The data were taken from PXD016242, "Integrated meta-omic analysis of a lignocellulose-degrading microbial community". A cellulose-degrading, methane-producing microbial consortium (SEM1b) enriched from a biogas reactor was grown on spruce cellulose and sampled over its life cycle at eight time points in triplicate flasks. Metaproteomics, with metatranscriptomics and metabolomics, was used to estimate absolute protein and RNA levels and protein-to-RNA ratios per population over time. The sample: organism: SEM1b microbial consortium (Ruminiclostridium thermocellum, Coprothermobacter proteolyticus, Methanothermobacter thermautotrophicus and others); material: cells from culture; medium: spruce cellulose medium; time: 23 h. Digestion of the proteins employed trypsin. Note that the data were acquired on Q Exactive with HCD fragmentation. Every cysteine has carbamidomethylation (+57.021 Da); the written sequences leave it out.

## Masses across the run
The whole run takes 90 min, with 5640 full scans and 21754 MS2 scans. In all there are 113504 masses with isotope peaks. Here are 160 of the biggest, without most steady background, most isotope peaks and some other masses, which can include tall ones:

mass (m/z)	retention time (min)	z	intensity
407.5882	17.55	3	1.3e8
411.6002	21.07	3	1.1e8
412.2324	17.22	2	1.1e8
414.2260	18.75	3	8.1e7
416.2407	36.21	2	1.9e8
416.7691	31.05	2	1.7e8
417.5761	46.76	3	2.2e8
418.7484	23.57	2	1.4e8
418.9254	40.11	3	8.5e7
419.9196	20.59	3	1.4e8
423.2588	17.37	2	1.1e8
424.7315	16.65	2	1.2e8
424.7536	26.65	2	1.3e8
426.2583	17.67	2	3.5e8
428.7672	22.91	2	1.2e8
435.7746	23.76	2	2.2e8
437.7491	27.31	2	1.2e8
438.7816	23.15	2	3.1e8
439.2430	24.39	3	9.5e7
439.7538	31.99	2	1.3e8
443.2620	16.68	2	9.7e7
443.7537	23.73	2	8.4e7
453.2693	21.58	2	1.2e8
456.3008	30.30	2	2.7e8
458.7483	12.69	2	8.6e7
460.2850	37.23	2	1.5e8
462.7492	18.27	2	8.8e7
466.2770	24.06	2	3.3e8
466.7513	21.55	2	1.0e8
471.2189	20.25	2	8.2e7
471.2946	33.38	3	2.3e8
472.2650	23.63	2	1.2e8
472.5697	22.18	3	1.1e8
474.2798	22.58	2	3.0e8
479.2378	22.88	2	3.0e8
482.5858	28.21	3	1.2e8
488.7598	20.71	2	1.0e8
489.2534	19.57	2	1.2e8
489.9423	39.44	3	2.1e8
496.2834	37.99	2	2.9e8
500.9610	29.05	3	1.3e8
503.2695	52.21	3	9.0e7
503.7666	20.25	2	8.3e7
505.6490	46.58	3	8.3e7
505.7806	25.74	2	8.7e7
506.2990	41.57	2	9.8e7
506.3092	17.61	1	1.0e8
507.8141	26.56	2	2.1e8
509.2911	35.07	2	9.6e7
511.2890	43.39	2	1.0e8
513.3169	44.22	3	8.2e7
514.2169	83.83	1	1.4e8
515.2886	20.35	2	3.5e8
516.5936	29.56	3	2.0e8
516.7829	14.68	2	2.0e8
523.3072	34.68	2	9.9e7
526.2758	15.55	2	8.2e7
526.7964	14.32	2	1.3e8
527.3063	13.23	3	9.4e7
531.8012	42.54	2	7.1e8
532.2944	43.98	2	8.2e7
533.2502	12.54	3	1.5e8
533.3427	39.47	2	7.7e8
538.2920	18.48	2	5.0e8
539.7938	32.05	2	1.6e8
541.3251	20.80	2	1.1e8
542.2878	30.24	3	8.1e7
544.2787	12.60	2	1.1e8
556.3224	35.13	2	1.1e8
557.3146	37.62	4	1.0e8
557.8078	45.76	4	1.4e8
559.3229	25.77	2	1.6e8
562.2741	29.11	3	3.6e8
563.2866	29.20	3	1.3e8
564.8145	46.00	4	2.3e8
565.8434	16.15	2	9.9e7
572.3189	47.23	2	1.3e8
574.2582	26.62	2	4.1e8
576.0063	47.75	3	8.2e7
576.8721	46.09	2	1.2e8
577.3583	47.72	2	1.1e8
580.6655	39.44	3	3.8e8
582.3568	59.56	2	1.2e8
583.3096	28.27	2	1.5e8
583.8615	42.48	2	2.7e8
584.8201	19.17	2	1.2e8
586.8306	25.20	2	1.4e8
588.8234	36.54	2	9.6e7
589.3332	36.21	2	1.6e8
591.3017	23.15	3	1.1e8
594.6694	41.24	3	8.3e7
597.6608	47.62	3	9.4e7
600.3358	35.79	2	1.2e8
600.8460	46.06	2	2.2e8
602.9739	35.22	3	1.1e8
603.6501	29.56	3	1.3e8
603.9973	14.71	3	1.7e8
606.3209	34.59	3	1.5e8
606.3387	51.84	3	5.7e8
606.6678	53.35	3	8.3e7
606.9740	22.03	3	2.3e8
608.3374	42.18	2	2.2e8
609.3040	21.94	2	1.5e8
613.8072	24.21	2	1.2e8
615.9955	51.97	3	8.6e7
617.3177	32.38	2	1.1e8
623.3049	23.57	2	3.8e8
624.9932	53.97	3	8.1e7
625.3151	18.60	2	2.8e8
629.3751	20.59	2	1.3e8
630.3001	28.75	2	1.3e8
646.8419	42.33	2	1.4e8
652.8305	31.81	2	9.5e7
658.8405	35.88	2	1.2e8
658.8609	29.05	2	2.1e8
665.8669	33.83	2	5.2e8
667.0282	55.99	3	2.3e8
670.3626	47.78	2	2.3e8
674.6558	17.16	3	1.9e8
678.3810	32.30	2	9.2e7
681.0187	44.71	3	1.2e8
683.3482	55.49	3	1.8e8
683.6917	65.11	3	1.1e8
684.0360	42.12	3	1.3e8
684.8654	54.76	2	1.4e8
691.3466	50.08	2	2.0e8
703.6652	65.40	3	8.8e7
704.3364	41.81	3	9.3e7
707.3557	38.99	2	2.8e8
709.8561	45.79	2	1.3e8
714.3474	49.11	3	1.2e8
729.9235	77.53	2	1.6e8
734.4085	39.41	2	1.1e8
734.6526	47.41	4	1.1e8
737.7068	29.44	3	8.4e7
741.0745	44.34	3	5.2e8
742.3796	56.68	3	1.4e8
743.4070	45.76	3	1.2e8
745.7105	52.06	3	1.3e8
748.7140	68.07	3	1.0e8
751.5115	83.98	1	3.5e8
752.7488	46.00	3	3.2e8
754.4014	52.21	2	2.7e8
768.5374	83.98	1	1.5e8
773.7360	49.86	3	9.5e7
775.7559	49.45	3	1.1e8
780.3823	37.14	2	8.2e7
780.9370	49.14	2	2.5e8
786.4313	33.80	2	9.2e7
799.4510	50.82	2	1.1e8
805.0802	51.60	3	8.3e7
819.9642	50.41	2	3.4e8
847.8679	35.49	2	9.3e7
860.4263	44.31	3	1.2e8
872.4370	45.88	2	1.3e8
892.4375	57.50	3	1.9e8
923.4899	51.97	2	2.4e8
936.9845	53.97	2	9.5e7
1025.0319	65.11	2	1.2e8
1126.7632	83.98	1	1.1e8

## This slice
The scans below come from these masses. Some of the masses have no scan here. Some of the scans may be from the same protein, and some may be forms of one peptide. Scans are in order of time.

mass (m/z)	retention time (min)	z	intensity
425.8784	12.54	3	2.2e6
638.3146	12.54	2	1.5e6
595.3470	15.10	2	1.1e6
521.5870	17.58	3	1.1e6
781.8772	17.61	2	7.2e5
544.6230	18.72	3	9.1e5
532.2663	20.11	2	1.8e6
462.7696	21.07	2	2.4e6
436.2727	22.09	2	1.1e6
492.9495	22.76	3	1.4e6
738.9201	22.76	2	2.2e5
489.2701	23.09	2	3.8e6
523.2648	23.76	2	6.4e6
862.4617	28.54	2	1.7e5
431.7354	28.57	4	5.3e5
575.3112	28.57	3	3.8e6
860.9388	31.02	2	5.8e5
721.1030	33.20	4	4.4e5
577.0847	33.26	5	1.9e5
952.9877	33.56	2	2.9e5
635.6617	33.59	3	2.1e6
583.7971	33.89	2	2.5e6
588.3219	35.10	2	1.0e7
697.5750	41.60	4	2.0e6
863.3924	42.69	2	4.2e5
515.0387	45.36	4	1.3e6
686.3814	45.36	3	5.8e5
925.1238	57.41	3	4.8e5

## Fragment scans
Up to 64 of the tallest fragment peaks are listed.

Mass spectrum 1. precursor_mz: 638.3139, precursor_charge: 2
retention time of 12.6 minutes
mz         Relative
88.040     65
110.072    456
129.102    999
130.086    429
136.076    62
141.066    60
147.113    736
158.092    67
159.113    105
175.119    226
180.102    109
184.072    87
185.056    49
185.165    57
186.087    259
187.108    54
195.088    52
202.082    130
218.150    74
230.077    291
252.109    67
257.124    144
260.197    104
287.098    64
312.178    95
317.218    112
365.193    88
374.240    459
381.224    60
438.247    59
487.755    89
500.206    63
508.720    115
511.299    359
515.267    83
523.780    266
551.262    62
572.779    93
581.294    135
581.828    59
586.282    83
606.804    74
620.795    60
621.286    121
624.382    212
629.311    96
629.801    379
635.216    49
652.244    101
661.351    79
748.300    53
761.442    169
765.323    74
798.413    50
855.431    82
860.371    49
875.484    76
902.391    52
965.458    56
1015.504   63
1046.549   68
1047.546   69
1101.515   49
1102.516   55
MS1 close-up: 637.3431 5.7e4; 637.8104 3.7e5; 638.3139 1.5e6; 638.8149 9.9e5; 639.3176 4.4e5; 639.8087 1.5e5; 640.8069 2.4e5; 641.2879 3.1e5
Leading candidate: NDGNNHLHGGIK
Match confidence: 0.99
From: Aldose 1-epimerase (mro, L7VMZ9, Thermoclostridium stercorarium)
Annotation: 88.040 -> immonium D | 110.072 -> immonium H | 129.102 -> y1-H2O | 130.086 -> y1-NH3 | 147.113 -> y1 | 195.088 -> HG internal | 202.082 -> a2 | 230.077 -> b2 | 252.109 -> NH internal | 260.197 -> y2 | 287.098 -> b3 | 317.218 -> y3 | 365.193 -> NHL internal | 374.240 -> y4 | 381.224 -> y7²⁺ | 438.247 -> y8²⁺ | 500.206 -> b10-NH3²⁺ | 508.720 -> b10²⁺ | 511.299 -> y5 | 515.267 -> y10-NH3²⁺ | 523.780 -> y10²⁺ | 572.779 -> y11-NH3²⁺ | 581.294 -> y11²⁺ | 624.382 -> y6 | 629.311 -> precursor-H2O²⁺ | 629.801 -> precursor-NH3²⁺ | 635.216 -> b6-NH3 | 652.244 -> b6 | 748.300 -> b7-NH3 | 761.442 -> y7 | 765.323 -> b7 | 875.484 -> y8 | 902.391 -> b8 | 1046.549 -> y10 | 1047.546 -> y10 isotope

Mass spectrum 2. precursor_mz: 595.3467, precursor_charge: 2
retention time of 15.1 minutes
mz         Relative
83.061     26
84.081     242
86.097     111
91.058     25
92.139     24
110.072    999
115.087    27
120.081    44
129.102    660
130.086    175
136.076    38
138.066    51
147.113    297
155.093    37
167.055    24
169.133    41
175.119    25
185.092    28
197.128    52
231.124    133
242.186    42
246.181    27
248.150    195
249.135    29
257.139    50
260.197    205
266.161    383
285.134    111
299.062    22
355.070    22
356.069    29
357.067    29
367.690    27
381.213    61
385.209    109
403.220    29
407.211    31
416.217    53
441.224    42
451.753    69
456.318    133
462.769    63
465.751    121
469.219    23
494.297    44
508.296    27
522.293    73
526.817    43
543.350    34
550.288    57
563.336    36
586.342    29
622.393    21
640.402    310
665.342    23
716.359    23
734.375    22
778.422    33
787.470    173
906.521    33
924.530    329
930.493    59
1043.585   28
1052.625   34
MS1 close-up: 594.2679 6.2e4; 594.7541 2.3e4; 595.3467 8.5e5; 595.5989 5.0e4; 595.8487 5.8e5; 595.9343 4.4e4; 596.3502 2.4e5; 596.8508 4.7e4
Leading candidate: HKHFPSPVLK
Match confidence: 0.99
From: Aldose 1-epimerase (mro, L7VMZ9, Thermoclostridium stercorarium)
Annotation: 84.081 -> immonium K-NH3 | 86.097 -> immonium L/I | 110.072 -> immonium H | 120.081 -> immonium F | 129.102 -> y1-H2O | 130.086 -> y1-NH3 | 147.113 -> y1 | 169.133 -> PV-CO internal | 185.092 -> PS internal | 197.128 -> PV internal | 242.186 -> y2-H2O | 248.150 -> b2-H2O | 249.135 -> b2-NH3 | 257.139 -> HF-CO internal | 260.197 -> y2 | 266.161 -> b2 | 285.134 -> HF internal | 367.690 -> b6²⁺ | 381.213 -> PSPV internal | 385.209 -> b3-H2O | 403.220 -> b3 | 407.211 -> b7-H2O²⁺ | 416.217 -> b7²⁺ | 456.318 -> y4 | 462.769 -> y8²⁺ | 465.751 -> b8²⁺ | 469.219 -> HFPS internal | 494.297 -> PSPVL internal | 522.293 -> b9²⁺ | 526.817 -> y9²⁺ | 543.350 -> y5 | 550.288 -> b4 | 586.342 -> precursor-H2O²⁺ | 622.393 -> y6-H2O | 640.402 -> y6 | 716.359 -> b6-H2O | 734.375 -> b6 | 787.470 -> y7 | 906.521 -> y8-H2O | 924.530 -> y8 | 930.493 -> b8 | 1043.585 -> b9 | 1052.625 -> y9

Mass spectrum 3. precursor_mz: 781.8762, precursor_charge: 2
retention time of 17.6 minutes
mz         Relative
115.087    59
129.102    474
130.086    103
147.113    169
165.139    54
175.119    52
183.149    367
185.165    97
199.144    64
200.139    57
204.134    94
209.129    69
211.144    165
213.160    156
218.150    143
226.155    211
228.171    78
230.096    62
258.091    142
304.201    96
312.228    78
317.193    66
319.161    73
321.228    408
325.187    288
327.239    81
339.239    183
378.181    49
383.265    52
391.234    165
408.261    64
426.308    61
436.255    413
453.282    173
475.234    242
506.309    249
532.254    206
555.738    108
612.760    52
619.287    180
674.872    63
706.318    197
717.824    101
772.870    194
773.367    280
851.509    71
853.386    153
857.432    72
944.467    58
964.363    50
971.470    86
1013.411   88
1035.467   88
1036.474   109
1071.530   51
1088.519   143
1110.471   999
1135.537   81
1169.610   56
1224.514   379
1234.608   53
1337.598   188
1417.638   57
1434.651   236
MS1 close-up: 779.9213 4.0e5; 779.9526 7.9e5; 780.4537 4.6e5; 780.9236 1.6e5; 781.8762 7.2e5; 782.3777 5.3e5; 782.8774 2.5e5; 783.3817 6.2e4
Leading candidate: KPLNPCFSSGPCAK
Match confidence: 0.99
From: phosphoserine transaminase (Cthe_0295, A3DC54, Acetivibrio thermocellus)
Annotation: 129.102 -> y1-H2O | 130.086 -> y1-NH3 | 147.113 -> y1 | 183.149 -> PL-CO internal | 200.139 -> y2-H2O | 209.129 -> b2-NH3 | 211.144 -> PL internal | 218.150 -> y2 | 226.155 -> b2 | 230.096 -> PC-CO internal | 258.091 -> PC internal | 321.228 -> b3-H2O | 325.187 -> PLN internal | 339.239 -> b3 | 378.181 -> y3 | 436.255 -> b4-NH3 | 453.282 -> b4 | 475.234 -> y4 | 532.254 -> y5 | 555.738 -> y10²⁺ | 612.760 -> y11²⁺ | 619.287 -> y6 | 706.318 -> y7 | 717.824 -> y13²⁺ | 772.870 -> precursor-H2O²⁺ | 773.367 -> precursor-NH3²⁺ | 853.386 -> y8 | 857.432 -> b7 | 944.467 -> b8 | 1013.411 -> y9 | 1088.519 -> b10 | 1110.471 -> y10 | 1224.514 -> y11 | 1337.598 -> y12 | 1434.651 -> y13

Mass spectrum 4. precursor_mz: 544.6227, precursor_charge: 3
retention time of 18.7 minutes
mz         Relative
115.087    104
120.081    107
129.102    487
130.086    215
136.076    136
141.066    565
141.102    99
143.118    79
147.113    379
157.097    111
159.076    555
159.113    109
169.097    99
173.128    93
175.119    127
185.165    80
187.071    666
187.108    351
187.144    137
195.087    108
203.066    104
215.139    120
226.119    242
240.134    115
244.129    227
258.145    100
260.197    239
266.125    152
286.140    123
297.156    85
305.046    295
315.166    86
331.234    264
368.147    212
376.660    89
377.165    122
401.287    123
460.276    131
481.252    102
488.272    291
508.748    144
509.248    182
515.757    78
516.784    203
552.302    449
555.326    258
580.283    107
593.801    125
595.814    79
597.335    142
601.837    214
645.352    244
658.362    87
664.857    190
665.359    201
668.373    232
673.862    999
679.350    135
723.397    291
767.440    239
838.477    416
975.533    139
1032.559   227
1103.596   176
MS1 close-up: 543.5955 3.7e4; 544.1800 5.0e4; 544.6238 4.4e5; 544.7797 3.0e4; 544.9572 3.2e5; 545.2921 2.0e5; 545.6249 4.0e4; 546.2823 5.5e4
Leading candidate: ADVGSVAGHAVAHEALK
Match confidence: 0.99
From: Fructose-1,6-bisphosphate aldolase/phosphatase (fbp, A0A7J4MVX9, Methanothermobacter thermautotrophicus)
Annotation: 129.102 -> y1-H2O | 130.086 -> y1-NH3 | 147.113 -> y1 | 157.097 -> VG internal | 159.076 -> a2 | 159.113 -> SV-CO internal | 169.097 -> SV-H2O internal | 187.071 -> b2 | 187.108 -> SV internal | 195.087 -> GH internal | 226.119 -> VGS-H2O internal | 244.129 -> VGS internal | 258.145 -> a3 | 260.197 -> y2 | 266.125 -> AGH internal | 286.140 -> b3 | 315.166 -> GSVA internal | 331.234 -> y3 | 460.276 -> y4 | 488.272 -> y9²⁺ | 516.784 -> y10²⁺ | 552.302 -> y11²⁺ | 597.335 -> y5 | 601.837 -> y12²⁺ | 645.352 -> y13²⁺ | 664.857 -> y14-H2O²⁺ | 665.359 -> y14-H2O²⁺ isotope | 668.373 -> y6 | 673.862 -> y14²⁺ | 723.397 -> y15²⁺ | 767.440 -> y7 | 838.477 -> y8 | 975.533 -> y9 | 1032.559 -> y10 | 1103.596 -> y11

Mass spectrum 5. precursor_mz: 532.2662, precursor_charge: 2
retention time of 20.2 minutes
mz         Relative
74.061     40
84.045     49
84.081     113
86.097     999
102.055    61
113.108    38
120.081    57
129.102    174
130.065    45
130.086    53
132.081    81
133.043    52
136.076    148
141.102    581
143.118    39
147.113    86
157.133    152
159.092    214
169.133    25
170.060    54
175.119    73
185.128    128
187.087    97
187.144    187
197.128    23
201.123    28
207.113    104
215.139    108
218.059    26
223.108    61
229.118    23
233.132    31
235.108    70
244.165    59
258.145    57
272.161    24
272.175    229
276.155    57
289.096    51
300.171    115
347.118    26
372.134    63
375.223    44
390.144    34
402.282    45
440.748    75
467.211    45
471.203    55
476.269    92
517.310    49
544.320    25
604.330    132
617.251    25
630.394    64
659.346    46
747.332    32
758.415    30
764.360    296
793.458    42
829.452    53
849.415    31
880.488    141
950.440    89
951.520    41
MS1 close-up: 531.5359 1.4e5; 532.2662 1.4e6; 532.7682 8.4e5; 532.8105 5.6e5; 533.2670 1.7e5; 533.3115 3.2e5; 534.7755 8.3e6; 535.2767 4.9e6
Leading candidate: IWCGATVEK
Match confidence: 0.99
From: phosphoserine transaminase (Cthe_0295, A3DC54, Acetivibrio thermocellus)
Annotation: 74.061 -> immonium T | 84.045 -> immonium E-H2O | 84.081 -> immonium K-NH3 | 86.097 -> immonium L/I | 102.055 -> immonium E | 129.102 -> y1-H2O | 130.086 -> y1-NH3 | 133.043 -> immonium C(cam) | 147.113 -> y1 | 159.092 -> immonium W | 201.123 -> TV internal | 218.059 -> CG internal | 229.118 -> VE internal | 258.145 -> y2-H2O | 272.161 -> ATV internal | 272.175 -> a2 | 276.155 -> y2 | 289.096 -> CGA internal | 300.171 -> b2 | 347.118 -> WC internal | 375.223 -> y3 | 390.144 -> CGAT internal | 467.211 -> y8-NH3²⁺ | 476.269 -> y4 | 604.330 -> y6 | 747.332 -> y7-NH3 | 764.360 -> y7 | 950.440 -> y8

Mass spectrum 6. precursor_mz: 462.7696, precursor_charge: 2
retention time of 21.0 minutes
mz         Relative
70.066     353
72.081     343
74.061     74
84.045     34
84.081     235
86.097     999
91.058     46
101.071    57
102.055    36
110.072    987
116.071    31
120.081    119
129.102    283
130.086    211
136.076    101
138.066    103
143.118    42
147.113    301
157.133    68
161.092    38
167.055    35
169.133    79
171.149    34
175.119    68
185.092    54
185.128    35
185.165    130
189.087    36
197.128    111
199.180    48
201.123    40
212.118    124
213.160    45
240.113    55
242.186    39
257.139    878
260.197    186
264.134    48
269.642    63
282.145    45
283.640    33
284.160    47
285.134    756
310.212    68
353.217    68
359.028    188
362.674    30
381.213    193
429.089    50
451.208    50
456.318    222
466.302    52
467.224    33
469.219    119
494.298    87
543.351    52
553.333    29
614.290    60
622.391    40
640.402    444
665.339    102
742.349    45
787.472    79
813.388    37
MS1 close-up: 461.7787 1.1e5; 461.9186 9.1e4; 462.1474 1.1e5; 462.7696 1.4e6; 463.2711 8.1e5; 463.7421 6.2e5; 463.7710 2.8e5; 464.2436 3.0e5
Compared with scan 2, this peptide measures about 265.15 Da lighter. The peaks in common include scan 2's y1, y2, y4, y5, y6 and y7. Moved by the same mass, divided by the ion's charge: scan 2's b4 to 285.134 (b2 here), b6 to 469.219 (b4 here), b7²⁺ to 283.640 (b5²⁺ here), b8 to 665.339 (b6 here).
Leading candidate: HFPSPVLK
Match confidence: 0.99
From: Aldose 1-epimerase (mro, L7VMZ9, Thermoclostridium stercorarium)
Annotation: 70.066 -> immonium P | 72.081 -> immonium V | 84.081 -> immonium K-NH3 | 86.097 -> immonium L/I | 110.072 -> immonium H | 120.081 -> immonium F | 129.102 -> y1-H2O | 130.086 -> y1-NH3 | 147.113 -> y1 | 169.133 -> PV-CO internal | 185.092 -> PS internal | 185.165 -> VL-CO internal | 197.128 -> PV internal | 213.160 -> VL internal | 242.186 -> y2-H2O | 257.139 -> a2 | 260.197 -> y2 | 264.134 -> PSP-H2O internal | 282.145 -> PSP internal | 283.640 -> b5²⁺ | 284.160 -> SPV internal | 285.134 -> b2 | 310.212 -> PVL internal | 381.213 -> PSPV internal | 451.208 -> b4-H2O | 456.318 -> y4 | 469.219 -> b4 | 494.298 -> PSPVL internal | 543.351 -> y5 | 622.391 -> y6-H2O | 640.402 -> y6 | 665.339 -> b6 | 787.472 -> y7

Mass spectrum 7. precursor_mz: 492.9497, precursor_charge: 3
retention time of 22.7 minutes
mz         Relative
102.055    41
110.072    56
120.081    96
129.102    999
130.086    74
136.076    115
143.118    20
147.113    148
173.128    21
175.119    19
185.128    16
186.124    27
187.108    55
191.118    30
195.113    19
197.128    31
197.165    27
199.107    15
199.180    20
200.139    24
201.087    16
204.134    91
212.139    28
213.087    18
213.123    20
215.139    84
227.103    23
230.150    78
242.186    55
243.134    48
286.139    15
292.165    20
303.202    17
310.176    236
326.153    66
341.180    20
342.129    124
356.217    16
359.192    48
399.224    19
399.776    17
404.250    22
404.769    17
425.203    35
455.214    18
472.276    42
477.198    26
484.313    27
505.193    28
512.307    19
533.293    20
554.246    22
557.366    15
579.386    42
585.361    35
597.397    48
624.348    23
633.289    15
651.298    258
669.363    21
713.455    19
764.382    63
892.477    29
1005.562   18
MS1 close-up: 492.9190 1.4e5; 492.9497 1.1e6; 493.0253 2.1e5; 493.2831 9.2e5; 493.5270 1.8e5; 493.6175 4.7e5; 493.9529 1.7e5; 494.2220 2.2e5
Leading candidate: TKEILKLPEDYK
Match confidence: 0.99
From: phosphoserine transaminase (Cthe_0295, A3DC54, Acetivibrio thermocellus)
Annotation: 102.055 -> immonium E | 129.102 -> y1-H2O | 130.086 -> y1-NH3 | 136.076 -> immonium Y | 147.113 -> y1 | 212.139 -> b2-H2O | 213.123 -> b2-NH3 | 230.150 -> b2 | 292.165 -> y2-H2O | 310.176 -> y2 | 326.153 -> y5²⁺ | 341.180 -> b3-H2O | 342.129 -> PED internal | 356.217 -> EIL internal | 359.192 -> b3 | 404.769 -> b7-H2O²⁺ | 425.203 -> y3 | 455.214 -> LPED internal | 472.276 -> b4 | 484.313 -> KEIL internal | 505.193 -> PEDY internal | 554.246 -> y4 | 557.366 -> a5 | 585.361 -> b5 | 624.348 -> y10²⁺ | 633.289 -> y5-H2O | 651.298 -> y5 | 713.455 -> b6 | 764.382 -> y6 | 892.477 -> y7 | 1005.562 -> y8

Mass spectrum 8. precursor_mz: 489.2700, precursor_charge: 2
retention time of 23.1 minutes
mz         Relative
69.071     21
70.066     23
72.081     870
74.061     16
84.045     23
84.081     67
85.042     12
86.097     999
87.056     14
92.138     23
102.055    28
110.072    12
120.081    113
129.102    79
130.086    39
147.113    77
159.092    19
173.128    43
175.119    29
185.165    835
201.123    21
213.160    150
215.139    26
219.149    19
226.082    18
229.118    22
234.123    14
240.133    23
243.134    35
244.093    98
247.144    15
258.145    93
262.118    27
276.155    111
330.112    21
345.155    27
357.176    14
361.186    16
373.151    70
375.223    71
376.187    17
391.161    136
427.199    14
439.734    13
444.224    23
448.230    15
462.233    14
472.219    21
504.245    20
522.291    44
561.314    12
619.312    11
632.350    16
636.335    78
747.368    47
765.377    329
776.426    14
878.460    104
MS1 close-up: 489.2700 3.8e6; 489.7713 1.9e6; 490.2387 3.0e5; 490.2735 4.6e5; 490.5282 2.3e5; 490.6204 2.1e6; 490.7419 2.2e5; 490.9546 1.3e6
Leading candidate: VIENFVEK
Match confidence: 0.99
From: phosphoserine transaminase (Cthe_0295, A3DC54, Acetivibrio thermocellus)
Annotation: 72.081 -> immonium V | 84.045 -> immonium E-H2O | 84.081 -> immonium K-NH3 | 86.097 -> immonium L/I | 87.056 -> immonium N | 102.055 -> immonium E | 120.081 -> immonium F | 129.102 -> y1-H2O | 130.086 -> y1-NH3 | 147.113 -> y1 | 185.165 -> a2 | 201.123 -> VE-CO internal | 213.160 -> b2 | 215.139 -> IE-CO internal | 219.149 -> FV-CO internal | 226.082 -> EN-H2O internal | 229.118 -> VE internal | 234.123 -> NF-CO internal | 243.134 -> IE internal | 244.093 -> EN internal | 247.144 -> FV internal | 258.145 -> y2-H2O | 262.118 -> NF internal | 276.155 -> y2 | 357.176 -> IEN internal | 361.186 -> NFV internal | 373.151 -> ENF-H2O internal | 375.223 -> y3 | 376.187 -> FVE internal | 391.161 -> ENF internal | 439.734 -> y7²⁺ | 504.245 -> IENF internal | 522.291 -> y4 | 619.312 -> y5-NH3 | 636.335 -> y5 | 747.368 -> y6-H2O | 765.377 -> y6 | 878.460 -> y7

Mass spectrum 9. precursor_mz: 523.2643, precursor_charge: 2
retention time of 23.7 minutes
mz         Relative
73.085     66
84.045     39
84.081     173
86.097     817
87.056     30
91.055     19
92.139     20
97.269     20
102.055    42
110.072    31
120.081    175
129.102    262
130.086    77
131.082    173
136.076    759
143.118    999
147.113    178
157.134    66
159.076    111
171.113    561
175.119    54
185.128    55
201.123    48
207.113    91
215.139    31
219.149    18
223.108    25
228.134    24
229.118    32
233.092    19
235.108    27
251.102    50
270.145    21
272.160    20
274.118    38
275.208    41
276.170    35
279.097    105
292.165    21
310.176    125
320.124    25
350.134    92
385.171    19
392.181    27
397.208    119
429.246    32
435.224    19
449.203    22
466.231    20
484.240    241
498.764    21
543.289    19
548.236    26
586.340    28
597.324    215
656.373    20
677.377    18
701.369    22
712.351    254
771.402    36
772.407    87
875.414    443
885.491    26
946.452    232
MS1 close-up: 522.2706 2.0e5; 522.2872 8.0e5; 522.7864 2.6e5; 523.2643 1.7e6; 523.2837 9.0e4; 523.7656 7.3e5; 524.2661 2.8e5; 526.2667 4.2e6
Leading candidate: VAYDISSYK
Match confidence: 0.99
From: phosphoserine transaminase (Cthe_0295, A3DC54, Acetivibrio thermocellus)
Annotation: 84.081 -> immonium K-NH3 | 86.097 -> immonium L/I | 129.102 -> y1-H2O | 130.086 -> y1-NH3 | 136.076 -> immonium Y | 143.118 -> a2 | 147.113 -> y1 | 171.113 -> b2 | 201.123 -> IS internal | 207.113 -> AY-CO internal | 223.108 -> SY-CO internal | 229.118 -> DI internal | 233.092 -> SY-H2O internal | 235.108 -> AY internal | 251.102 -> SY internal | 279.097 -> YD internal | 292.165 -> y2-H2O | 310.176 -> y2 | 350.134 -> AYD internal | 392.181 -> YDI internal | 397.208 -> y3 | 449.203 -> b4 | 466.231 -> y4-H2O | 484.240 -> y4 | 597.324 -> y5 | 712.351 -> y6 | 875.414 -> y7 | 946.452 -> y8

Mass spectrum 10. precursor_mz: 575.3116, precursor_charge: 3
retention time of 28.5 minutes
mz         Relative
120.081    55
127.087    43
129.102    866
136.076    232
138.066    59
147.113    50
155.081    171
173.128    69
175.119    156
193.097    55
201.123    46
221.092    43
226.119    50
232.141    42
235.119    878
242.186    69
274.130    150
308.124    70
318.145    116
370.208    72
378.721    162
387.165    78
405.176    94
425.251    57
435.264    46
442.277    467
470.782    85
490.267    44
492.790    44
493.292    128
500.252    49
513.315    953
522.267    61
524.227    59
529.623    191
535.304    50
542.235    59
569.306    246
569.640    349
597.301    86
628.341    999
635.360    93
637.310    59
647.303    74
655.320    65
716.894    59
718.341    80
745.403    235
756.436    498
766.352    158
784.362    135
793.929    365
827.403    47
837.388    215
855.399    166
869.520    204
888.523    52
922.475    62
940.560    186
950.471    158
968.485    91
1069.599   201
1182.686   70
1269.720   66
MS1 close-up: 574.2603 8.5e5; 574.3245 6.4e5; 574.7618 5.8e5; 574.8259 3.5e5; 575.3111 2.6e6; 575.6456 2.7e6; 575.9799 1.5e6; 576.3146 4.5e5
Leading candidate: HPGYSIEALKDAPLGR
Match confidence: 0.99
From: phosphoserine transaminase (Cthe_0295, A3DC54, Acetivibrio thermocellus)
Annotation: 127.087 -> PG-CO internal | 136.076 -> immonium Y | 155.081 -> PG internal | 173.128 -> SI-CO internal | 175.119 -> y1 | 193.097 -> GY-CO internal | 201.123 -> SI internal | 221.092 -> GY internal | 232.141 -> y2 | 235.119 -> b2 | 242.186 -> LK internal | 274.130 -> b3-H2O | 308.124 -> GYS internal | 318.145 -> PGY internal | 370.208 -> y7-NH3²⁺ | 378.721 -> y7²⁺ | 405.176 -> PGYS internal | 425.251 -> y4-NH3 | 435.264 -> y8²⁺ | 442.277 -> y4 | 470.782 -> y9²⁺ | 513.315 -> y5 | 524.227 -> b5-H2O | 529.623 -> y15³⁺ | 535.304 -> y10²⁺ | 542.235 -> b5 | 569.306 -> precursor-H2O³⁺ | 569.640 -> precursor-H2O³⁺ isotope | 597.301 -> b11-H2O²⁺ | 628.341 -> y6 | 635.360 -> y12²⁺ | 637.310 -> b6-H2O | 647.303 -> PGYSIE internal | 655.320 -> b6 | 716.894 -> y13²⁺ | 745.403 -> y14²⁺ | 756.436 -> y7 | 766.352 -> b7-H2O | 784.362 -> b7 | 793.929 -> y15²⁺ | 827.403 -> a8 | 837.388 -> b8-H2O | 855.399 -> b8 | 869.520 -> y8 | 940.560 -> y9 | 950.471 -> b9-H2O | 968.485 -> b9 | 1069.599 -> y10 | 1182.686 -> y11 | 1269.720 -> y12

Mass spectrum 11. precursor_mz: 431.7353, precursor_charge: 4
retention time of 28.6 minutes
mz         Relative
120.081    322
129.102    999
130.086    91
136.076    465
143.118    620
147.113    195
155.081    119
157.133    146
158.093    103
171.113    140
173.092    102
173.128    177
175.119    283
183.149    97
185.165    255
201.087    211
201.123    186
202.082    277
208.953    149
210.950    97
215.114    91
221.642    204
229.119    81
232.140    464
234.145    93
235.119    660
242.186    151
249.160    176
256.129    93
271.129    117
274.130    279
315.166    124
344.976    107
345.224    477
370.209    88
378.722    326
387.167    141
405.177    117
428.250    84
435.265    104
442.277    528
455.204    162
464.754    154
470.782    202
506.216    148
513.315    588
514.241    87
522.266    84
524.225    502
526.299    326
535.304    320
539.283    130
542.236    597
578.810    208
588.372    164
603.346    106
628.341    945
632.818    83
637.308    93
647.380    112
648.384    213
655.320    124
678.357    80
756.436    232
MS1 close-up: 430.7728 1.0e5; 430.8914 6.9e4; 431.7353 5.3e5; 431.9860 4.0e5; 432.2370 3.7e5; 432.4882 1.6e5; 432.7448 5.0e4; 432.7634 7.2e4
The same neutral mass as scan 10, in a different charge state and at about the same time. Shared peaks include that scan's y4, y5, y6, y7, y7²⁺, y8²⁺, y9²⁺ and y10²⁺.
Leading candidate: HPGYSIEALKDAPLGR
Match confidence: 0.99
From: phosphoserine transaminase (Cthe_0295, A3DC54, Acetivibrio thermocellus)
Annotation: 136.076 -> immonium Y | 143.118 -> LG-CO internal | 155.081 -> PG internal | 158.093 -> y1-NH3 | 171.113 -> LG internal | 173.092 -> EA-CO internal | 173.128 -> SI-CO internal | 175.119 -> y1 | 201.087 -> EA internal | 201.123 -> SI internal | 215.114 -> y2-NH3 | 221.642 -> y4²⁺ | 232.140 -> y2 | 235.119 -> b2 | 242.186 -> LK internal | 274.130 -> b3-H2O | 315.166 -> KDA internal | 345.224 -> y3 | 370.209 -> y7-NH3²⁺ | 378.722 -> y7²⁺ | 405.177 -> PGYS internal | 428.250 -> ALKD internal | 435.265 -> y8²⁺ | 442.277 -> y4 | 455.204 -> b4 | 470.782 -> y9²⁺ | 513.315 -> y5 | 514.241 -> a5 | 524.225 -> b5-H2O | 526.299 -> y10-H2O²⁺ | 535.304 -> y10²⁺ | 542.236 -> b5 | 628.341 -> y6 | 632.818 -> b12-H2O²⁺ | 637.308 -> b6-H2O | 655.320 -> b6 | 756.436 -> y7

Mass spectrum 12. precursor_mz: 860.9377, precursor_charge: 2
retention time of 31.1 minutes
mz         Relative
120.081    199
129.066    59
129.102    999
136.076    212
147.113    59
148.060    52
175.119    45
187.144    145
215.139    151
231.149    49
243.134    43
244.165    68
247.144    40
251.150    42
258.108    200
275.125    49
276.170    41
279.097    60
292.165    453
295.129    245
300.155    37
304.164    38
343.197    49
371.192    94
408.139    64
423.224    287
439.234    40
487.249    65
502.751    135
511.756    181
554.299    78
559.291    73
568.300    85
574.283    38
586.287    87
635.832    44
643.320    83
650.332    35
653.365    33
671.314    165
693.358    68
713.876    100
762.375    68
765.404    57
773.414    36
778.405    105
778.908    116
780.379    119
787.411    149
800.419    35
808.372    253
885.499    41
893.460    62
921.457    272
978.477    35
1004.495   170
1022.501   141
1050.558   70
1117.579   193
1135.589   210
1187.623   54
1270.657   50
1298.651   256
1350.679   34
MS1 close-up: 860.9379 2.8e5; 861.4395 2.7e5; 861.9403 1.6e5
Leading candidate: no peptide assigned

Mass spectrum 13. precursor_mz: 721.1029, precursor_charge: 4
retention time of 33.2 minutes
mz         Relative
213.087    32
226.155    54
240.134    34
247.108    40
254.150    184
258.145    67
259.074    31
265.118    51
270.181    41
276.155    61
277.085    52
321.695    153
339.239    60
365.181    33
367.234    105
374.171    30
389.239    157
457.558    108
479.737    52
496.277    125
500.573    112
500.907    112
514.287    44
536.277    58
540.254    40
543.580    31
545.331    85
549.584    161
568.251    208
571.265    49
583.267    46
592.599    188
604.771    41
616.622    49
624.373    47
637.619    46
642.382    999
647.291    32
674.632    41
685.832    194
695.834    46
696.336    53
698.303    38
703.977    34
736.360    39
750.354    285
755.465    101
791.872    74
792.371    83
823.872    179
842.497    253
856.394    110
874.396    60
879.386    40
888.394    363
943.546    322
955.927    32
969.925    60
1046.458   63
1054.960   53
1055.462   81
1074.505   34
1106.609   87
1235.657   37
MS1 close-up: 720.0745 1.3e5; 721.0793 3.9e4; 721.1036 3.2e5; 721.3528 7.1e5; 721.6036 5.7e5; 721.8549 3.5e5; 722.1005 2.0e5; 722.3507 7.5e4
Leading candidate: HGPFEPHRLPSDEM[Oxidation]EYTSLPGVLEK
Match confidence: 0.99
From: Fructose-1,6-bisphosphate aldolase/phosphatase (fbp, A0A7J4MVX9, Methanothermobacter thermautotrophicus)
Annotation: 247.108 -> YT-H2O internal | 254.150 -> PGV internal | 258.145 -> y2-H2O | 259.074 -> EM[Oxidation]-H2O internal | 265.118 -> YT internal | 270.181 -> GVL internal | 276.155 -> y2 | 277.085 -> EM[Oxidation] internal | 321.695 -> y6²⁺ | 367.234 -> LPGV internal | 374.171 -> PFE internal | 389.239 -> y3 | 457.558 -> b12³⁺ | 479.737 -> b8²⁺ | 496.277 -> PGVLE internal | 500.573 -> b13³⁺ | 500.907 -> b13³⁺ isotope | 536.277 -> b9²⁺ | 540.254 -> a5 | 545.331 -> y5 | 549.584 -> b14³⁺ | 568.251 -> b5 | 592.599 -> b15³⁺ | 624.373 -> y6-H2O | 642.382 -> y6 | 647.291 -> b6-H2O | 685.832 -> b12²⁺ | 750.354 -> b13²⁺ | 755.465 -> y7 | 823.872 -> b14²⁺ | 842.497 -> y8 | 879.386 -> b15-H2O²⁺ | 888.394 -> b15²⁺ | 943.546 -> y9 | 969.925 -> b16²⁺ | 1054.960 -> b18-H2O²⁺ | 1055.462 -> b18-H2O²⁺ isotope | 1106.609 -> y10 | 1235.657 -> y11

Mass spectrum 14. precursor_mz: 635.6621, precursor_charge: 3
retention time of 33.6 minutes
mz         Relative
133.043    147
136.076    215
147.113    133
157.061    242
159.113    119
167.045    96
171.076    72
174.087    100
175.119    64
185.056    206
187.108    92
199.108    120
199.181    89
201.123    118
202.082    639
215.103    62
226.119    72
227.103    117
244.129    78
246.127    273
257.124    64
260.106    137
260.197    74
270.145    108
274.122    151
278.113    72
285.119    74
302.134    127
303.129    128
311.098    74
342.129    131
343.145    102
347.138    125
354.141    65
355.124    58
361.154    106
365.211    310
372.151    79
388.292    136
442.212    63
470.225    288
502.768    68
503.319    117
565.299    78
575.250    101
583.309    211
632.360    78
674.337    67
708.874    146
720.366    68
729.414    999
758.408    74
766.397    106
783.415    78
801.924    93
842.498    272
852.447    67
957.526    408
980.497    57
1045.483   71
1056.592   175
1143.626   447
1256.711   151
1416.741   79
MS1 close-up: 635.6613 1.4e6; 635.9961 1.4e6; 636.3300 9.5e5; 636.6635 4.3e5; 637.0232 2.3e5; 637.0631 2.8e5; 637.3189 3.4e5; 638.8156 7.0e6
Leading candidate: SNTSVCLSVDLPEDKIK
Match confidence: 0.99
From: phosphoserine transaminase (Cthe_0295, A3DC54, Acetivibrio thermocellus)
Annotation: 133.043 -> immonium C(cam) | 147.113 -> y1 | 159.113 -> SV-CO internal | 174.087 -> a2 | 185.056 -> b2-NH3 | 187.108 -> SV internal | 199.108 -> PE-CO internal | 201.123 -> LS internal | 202.082 -> b2 | 215.103 -> VD internal | 227.103 -> PE internal | 244.129 -> DK internal | 246.127 -> CL-CO internal | 260.106 -> VC internal | 260.197 -> y2 | 274.122 -> CL internal | 285.119 -> b3-H2O | 302.134 -> SVD internal | 303.129 -> b3 | 342.129 -> PED internal | 343.145 -> CLS-H2O internal | 347.138 -> SVC internal | 361.154 -> CLS internal | 365.211 -> y6²⁺ | 372.151 -> b4-H2O | 388.292 -> y3 | 470.225 -> PEDK internal | 503.319 -> y4 | 583.309 -> PEDKI internal | 632.360 -> y5 | 708.874 -> y12²⁺ | 729.414 -> y6 | 758.408 -> y13²⁺ | 801.924 -> y14²⁺ | 842.498 -> y7 | 852.447 -> y15²⁺ | 957.526 -> y8 | 1056.592 -> y9 | 1143.626 -> y10 | 1256.711 -> y11 | 1416.741 -> y12

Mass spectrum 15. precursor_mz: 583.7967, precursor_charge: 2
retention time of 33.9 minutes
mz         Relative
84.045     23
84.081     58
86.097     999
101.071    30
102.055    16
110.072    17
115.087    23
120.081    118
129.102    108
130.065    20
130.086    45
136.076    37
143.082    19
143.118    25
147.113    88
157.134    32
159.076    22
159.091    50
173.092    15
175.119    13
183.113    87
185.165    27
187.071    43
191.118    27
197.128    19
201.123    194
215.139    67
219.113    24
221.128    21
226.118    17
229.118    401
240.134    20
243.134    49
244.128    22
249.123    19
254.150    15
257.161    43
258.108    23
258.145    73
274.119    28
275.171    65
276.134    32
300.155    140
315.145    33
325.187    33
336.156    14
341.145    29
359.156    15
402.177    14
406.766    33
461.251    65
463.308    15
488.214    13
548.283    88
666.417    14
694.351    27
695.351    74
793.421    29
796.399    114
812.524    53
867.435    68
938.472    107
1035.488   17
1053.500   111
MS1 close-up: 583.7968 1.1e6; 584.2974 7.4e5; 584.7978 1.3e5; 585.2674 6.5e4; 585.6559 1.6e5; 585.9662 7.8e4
Leading candidate: IDAATFSWQK
Match confidence: 0.99
From: phosphoserine transaminase (Cthe_0295, A3DC54, Acetivibrio thermocellus)
Annotation: 84.045 -> immonium Q-NH3 | 84.081 -> immonium K-NH3 | 86.097 -> immonium L/I | 101.071 -> immonium Q | 115.087 -> AA-CO internal | 120.081 -> immonium F | 129.102 -> y1-H2O | 130.086 -> y1-NH3 | 143.082 -> AA internal | 147.113 -> y1 | 159.076 -> DA-CO internal | 159.091 -> immonium W | 173.092 -> AT internal | 187.071 -> DA internal | 201.123 -> a2 | 221.128 -> TF-CO internal | 226.118 -> AAT-H2O internal | 229.118 -> b2 | 244.128 -> AAT internal | 249.123 -> TF internal | 257.161 -> y2-H2O | 258.108 -> DAA internal | 258.145 -> y2-NH3 | 274.119 -> SW internal | 275.171 -> y2 | 300.155 -> b3 | 315.145 -> WQ internal | 336.156 -> TFS internal | 359.156 -> DAAT internal | 402.177 -> SWQ internal | 461.251 -> y3 | 548.283 -> y4 | 695.351 -> y5 | 796.399 -> y6 | 867.435 -> y7 | 938.472 -> y8 | 1035.488 -> y9-H2O | 1053.500 -> y9

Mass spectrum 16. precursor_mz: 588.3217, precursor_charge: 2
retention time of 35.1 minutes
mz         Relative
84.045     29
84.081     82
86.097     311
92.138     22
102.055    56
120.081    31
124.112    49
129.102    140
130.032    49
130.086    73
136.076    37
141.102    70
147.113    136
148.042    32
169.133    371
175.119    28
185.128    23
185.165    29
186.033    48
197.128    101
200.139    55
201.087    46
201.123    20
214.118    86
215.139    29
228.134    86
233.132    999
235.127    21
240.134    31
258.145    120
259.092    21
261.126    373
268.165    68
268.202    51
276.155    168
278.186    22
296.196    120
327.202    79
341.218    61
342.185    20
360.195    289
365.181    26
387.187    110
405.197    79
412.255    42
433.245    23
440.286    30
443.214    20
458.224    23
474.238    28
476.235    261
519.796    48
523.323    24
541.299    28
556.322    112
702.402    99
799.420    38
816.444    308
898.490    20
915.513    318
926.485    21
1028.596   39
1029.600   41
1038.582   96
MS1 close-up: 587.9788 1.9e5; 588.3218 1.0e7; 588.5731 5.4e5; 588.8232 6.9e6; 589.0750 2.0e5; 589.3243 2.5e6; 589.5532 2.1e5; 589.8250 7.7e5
Leading candidate: M[Oxidation]LVNLLAEEK
Match confidence: 0.99
From: phosphoserine transaminase (Cthe_0295, A3DC54, Acetivibrio thermocellus)
Annotation: 84.045 -> immonium E-H2O | 84.081 -> immonium K-NH3 | 86.097 -> immonium L/I | 102.055 -> immonium E | 129.102 -> y1-H2O | 130.086 -> y1-NH3 | 147.113 -> y1 | 185.128 -> LA internal | 197.128 -> b2-CH4SO | 200.139 -> NL-CO internal | 201.087 -> AE internal | 214.118 -> VN internal | 228.134 -> NL internal | 233.132 -> a2 | 258.145 -> y2-H2O | 259.092 -> EE internal | 261.126 -> b2 | 276.155 -> y2 | 296.196 -> b3-CH4SO | 327.202 -> LVN internal | 341.218 -> NLL internal | 342.185 -> b3-H2O | 360.195 -> b3 | 387.187 -> y3-H2O | 405.197 -> y3 | 412.255 -> NLLA internal | 440.286 -> LVNL internal | 443.214 -> LAEE internal | 458.224 -> y4-H2O | 474.238 -> b4 | 476.235 -> y4 | 523.323 -> b5-CH4SO | 556.322 -> precursor-CH4SO²⁺ | 702.402 -> y6 | 799.420 -> y7-NH3 | 816.444 -> y7 | 898.490 -> y8-NH3 | 915.513 -> y8 | 1028.596 -> y9 | 1029.600 -> y9 isotope

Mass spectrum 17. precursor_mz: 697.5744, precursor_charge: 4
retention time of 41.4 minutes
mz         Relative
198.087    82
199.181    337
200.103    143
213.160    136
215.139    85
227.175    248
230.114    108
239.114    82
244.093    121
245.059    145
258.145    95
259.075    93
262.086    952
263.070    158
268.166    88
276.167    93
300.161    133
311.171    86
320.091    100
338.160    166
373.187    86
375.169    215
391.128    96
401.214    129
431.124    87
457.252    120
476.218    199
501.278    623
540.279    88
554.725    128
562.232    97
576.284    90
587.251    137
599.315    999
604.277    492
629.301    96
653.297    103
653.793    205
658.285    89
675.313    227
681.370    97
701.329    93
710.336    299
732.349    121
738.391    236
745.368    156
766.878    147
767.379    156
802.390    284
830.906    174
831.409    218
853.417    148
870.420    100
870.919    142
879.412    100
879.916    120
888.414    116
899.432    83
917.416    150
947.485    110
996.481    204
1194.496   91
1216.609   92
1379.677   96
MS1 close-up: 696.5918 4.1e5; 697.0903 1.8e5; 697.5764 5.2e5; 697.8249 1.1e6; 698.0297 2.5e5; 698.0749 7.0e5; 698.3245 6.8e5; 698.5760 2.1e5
Leading candidate: no peptide assigned

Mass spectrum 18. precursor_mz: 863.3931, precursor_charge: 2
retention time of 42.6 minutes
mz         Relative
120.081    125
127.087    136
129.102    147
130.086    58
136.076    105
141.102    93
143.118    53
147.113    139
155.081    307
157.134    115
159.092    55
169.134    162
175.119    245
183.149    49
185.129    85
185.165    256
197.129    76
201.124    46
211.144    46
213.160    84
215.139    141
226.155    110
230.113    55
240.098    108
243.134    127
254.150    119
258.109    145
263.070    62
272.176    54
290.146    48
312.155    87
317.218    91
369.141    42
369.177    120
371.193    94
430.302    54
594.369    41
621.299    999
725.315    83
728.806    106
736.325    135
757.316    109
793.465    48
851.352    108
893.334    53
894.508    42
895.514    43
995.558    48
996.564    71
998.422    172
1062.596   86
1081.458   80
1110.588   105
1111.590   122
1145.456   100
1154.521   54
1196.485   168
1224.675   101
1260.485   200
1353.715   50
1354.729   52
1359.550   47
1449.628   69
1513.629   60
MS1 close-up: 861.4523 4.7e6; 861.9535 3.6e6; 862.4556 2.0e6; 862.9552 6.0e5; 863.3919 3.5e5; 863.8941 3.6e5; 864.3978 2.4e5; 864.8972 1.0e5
Leading candidate: LVGPVDM[Oxidation]FDDPSFDR
Match confidence: 0.99
From: Fructose-1,6-bisphosphate aldolase/phosphatase (fbp, A0A7J4MVX9, Methanothermobacter thermautotrophicus)
Annotation: 120.081 -> immonium F | 175.119 -> y1 | 185.165 -> a2 | 213.160 -> b2 | 254.150 -> VGP internal | 290.146 -> y2 | 312.155 -> PVD internal | 369.177 -> GPVD internal | 621.299 -> y5 | 725.315 -> y13-CH4SO²⁺ | 728.806 -> y12²⁺ | 736.325 -> y6 | 757.316 -> y13²⁺ | 851.352 -> y7 | 998.422 -> y8 | 1081.458 -> y9-CH4SO | 1145.456 -> y9 | 1196.485 -> y10-CH4SO | 1260.485 -> y10 | 1359.550 -> y11 | 1449.628 -> y13-CH4SO | 1513.629 -> y13

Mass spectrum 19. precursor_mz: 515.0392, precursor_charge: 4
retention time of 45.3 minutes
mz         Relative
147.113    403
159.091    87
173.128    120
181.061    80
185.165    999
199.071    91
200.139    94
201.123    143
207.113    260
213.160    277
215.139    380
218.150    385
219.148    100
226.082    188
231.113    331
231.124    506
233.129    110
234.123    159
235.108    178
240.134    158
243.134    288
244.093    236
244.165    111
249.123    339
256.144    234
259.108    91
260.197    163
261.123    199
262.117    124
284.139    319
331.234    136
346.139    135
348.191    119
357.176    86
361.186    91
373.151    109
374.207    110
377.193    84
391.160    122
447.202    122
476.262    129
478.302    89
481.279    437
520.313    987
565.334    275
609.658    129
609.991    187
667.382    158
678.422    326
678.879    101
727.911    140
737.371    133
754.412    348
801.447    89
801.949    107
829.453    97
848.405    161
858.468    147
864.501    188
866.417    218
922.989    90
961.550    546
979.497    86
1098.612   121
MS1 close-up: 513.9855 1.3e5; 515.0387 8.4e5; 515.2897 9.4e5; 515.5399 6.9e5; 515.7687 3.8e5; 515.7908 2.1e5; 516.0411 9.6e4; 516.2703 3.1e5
Leading candidate: VIENFVEKHPWISFLAK
Match confidence: 0.99
From: phosphoserine transaminase (Cthe_0295, A3DC54, Acetivibrio thermocellus)
Annotation: 147.113 -> y1 | 159.091 -> immonium W | 185.165 -> a2 | 200.139 -> y2-H2O | 201.123 -> y2-NH3 | 213.160 -> b2 | 218.150 -> y2 | 331.234 -> y3 | 348.191 -> ISF internal | 357.176 -> IEN internal | 361.186 -> NFV internal | 373.151 -> ENF-H2O internal | 391.160 -> ENF internal | 478.302 -> y4 | 481.279 -> y8²⁺ | 565.334 -> y5 | 678.422 -> y6 | 727.911 -> y12²⁺ | 801.447 -> y13²⁺ | 801.949 -> y13²⁺ isotope | 858.468 -> y14²⁺ | 864.501 -> y7 | 922.989 -> y15²⁺ | 961.550 -> y8 | 1098.612 -> y9

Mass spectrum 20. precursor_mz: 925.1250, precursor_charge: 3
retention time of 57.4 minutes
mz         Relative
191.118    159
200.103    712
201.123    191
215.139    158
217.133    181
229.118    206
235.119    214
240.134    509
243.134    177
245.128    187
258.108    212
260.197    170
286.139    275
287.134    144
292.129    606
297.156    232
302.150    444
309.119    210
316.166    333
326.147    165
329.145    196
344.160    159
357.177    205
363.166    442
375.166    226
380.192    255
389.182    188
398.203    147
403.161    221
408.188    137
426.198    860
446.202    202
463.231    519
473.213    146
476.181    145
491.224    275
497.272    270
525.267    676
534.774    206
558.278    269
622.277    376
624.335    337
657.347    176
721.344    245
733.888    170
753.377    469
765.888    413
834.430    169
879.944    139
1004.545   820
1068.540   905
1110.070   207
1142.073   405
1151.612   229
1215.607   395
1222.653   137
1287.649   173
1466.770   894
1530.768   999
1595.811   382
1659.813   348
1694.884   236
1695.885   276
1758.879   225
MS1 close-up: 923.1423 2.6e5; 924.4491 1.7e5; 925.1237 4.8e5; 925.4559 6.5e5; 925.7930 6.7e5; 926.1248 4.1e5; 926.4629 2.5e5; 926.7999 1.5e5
Leading candidate: AQSGFPAAGEVVEPFAFPHLVGGWM[Oxidation]R
Match confidence: 0.90
From: Fructose-1,6-bisphosphate aldolase/phosphatase (fbp, A0A7J4MVX9, Methanothermobacter thermautotrophicus)
Annotation: 200.103 -> b2 | 240.134 -> PAA internal | 258.108 -> AGE internal | 286.139 -> GEV internal | 287.134 -> b3 | 292.129 -> SGF internal | 297.156 -> PAAG internal | 302.150 -> GFP internal | 316.166 -> FPA internal | 326.147 -> b4-H2O | 329.145 -> AAGE internal | 344.160 -> b4 | 357.177 -> AGEV internal | 389.182 -> SGFP internal | 426.198 -> PAAGE internal | 463.231 -> a5 | 473.213 -> b5-H2O | 491.224 -> b5 | 525.267 -> PAAGEV internal | 534.774 -> y9²⁺ | 558.278 -> y5-CH4SO | 622.277 -> y5 | 657.347 -> y6-CH4SO | 721.344 -> y6 | 733.888 -> y13-CH4SO²⁺ | 765.888 -> y13²⁺ | 834.430 -> y7 | 879.944 -> y15²⁺ | 1004.545 -> y9-CH4SO | 1068.540 -> y9 | 1110.070 -> y21-CH4SO²⁺ | 1142.073 -> y21²⁺ | 1151.612 -> y10-CH4SO | 1215.607 -> y10 | 1222.653 -> y11-CH4SO | 1466.770 -> y13-CH4SO | 1530.768 -> y13 | 1595.811 -> y14-CH4SO | 1659.813 -> y14 | 1694.884 -> y15-CH4SO | 1695.885 -> y15-CH4SO isotope | 1758.879 -> y15

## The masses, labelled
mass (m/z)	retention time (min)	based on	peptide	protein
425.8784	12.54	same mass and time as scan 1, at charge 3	NDGNNHLHGGIK	mro
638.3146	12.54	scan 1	NDGNNHLHGGIK	mro
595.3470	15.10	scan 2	HKHFPSPVLK	mro
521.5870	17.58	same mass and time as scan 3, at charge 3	KPLNPCFSSGPCAK	phosphoserine transaminase (A3DC54)
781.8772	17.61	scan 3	KPLNPCFSSGPCAK	phosphoserine transaminase (A3DC54)
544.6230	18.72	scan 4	ADVGSVAGHAVAHEALK	fbp
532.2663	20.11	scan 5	IWCGATVEK	phosphoserine transaminase (A3DC54)
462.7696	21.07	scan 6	HFPSPVLK	mro
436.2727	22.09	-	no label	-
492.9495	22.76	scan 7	TKEILKLPEDYK	phosphoserine transaminase (A3DC54)
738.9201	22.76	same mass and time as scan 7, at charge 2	TKEILKLPEDYK	phosphoserine transaminase (A3DC54)
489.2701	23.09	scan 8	VIENFVEK	phosphoserine transaminase (A3DC54)
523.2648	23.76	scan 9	VAYDISSYK	phosphoserine transaminase (A3DC54)
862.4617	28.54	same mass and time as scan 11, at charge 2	HPGYSIEALKDAPLGR	phosphoserine transaminase (A3DC54)
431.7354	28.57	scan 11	HPGYSIEALKDAPLGR	phosphoserine transaminase (A3DC54)
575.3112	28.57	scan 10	HPGYSIEALKDAPLGR	phosphoserine transaminase (A3DC54)
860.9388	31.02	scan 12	no label	-
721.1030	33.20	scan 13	HGPFEPHRLPSDEM[Oxidation]EYTSLPGVLEK	fbp
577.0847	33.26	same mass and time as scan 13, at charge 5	HGPFEPHRLPSDEM[Oxidation]EYTSLPGVLEK	fbp
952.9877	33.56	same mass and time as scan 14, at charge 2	SNTSVCLSVDLPEDKIK	phosphoserine transaminase (A3DC54)
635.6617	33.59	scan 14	SNTSVCLSVDLPEDKIK	phosphoserine transaminase (A3DC54)
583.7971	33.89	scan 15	IDAATFSWQK	phosphoserine transaminase (A3DC54)
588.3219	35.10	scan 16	M[Oxidation]LVNLLAEEK	phosphoserine transaminase (A3DC54)
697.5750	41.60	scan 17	no label	-
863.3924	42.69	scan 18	LVGPVDM[Oxidation]FDDPSFDR	fbp
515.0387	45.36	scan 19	VIENFVEKHPWISFLAK	phosphoserine transaminase (A3DC54)
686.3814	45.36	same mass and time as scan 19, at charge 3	VIENFVEKHPWISFLAK	phosphoserine transaminase (A3DC54)
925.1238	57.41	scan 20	AQSGFPAAGEVVEPFAFPHLVGGWM[Oxidation]R	fbp

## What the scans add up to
- Scans 1, 2 and 6: 3 peptides of Aldose 1-epimerase (mro, L7VMZ9, Thermoclostridium stercorarium). These scans cover residues 96-107 and 320-329 of its 343 residues.
- Scans 3, 5, 7, 8, 9, 10, 11, 14, 15, 16 and 19: 10 peptides of phosphoserine transaminase (Cthe_0295, A3DC54, Acetivibrio thermocellus). These scans cover residues 6-35, 53-64, 181-190, 279-295, 301-336 and 344-352 of its 372 residues.
- Scans 4, 13, 18 and 20: 4 peptides of Fructose-1,6-bisphosphate aldolase/phosphatase (fbp, A0A7J4MVX9, Methanothermobacter thermautotrophicus). These scans cover residues 10-26, 240-265, 303-317 and 332-356 of its 365 residues.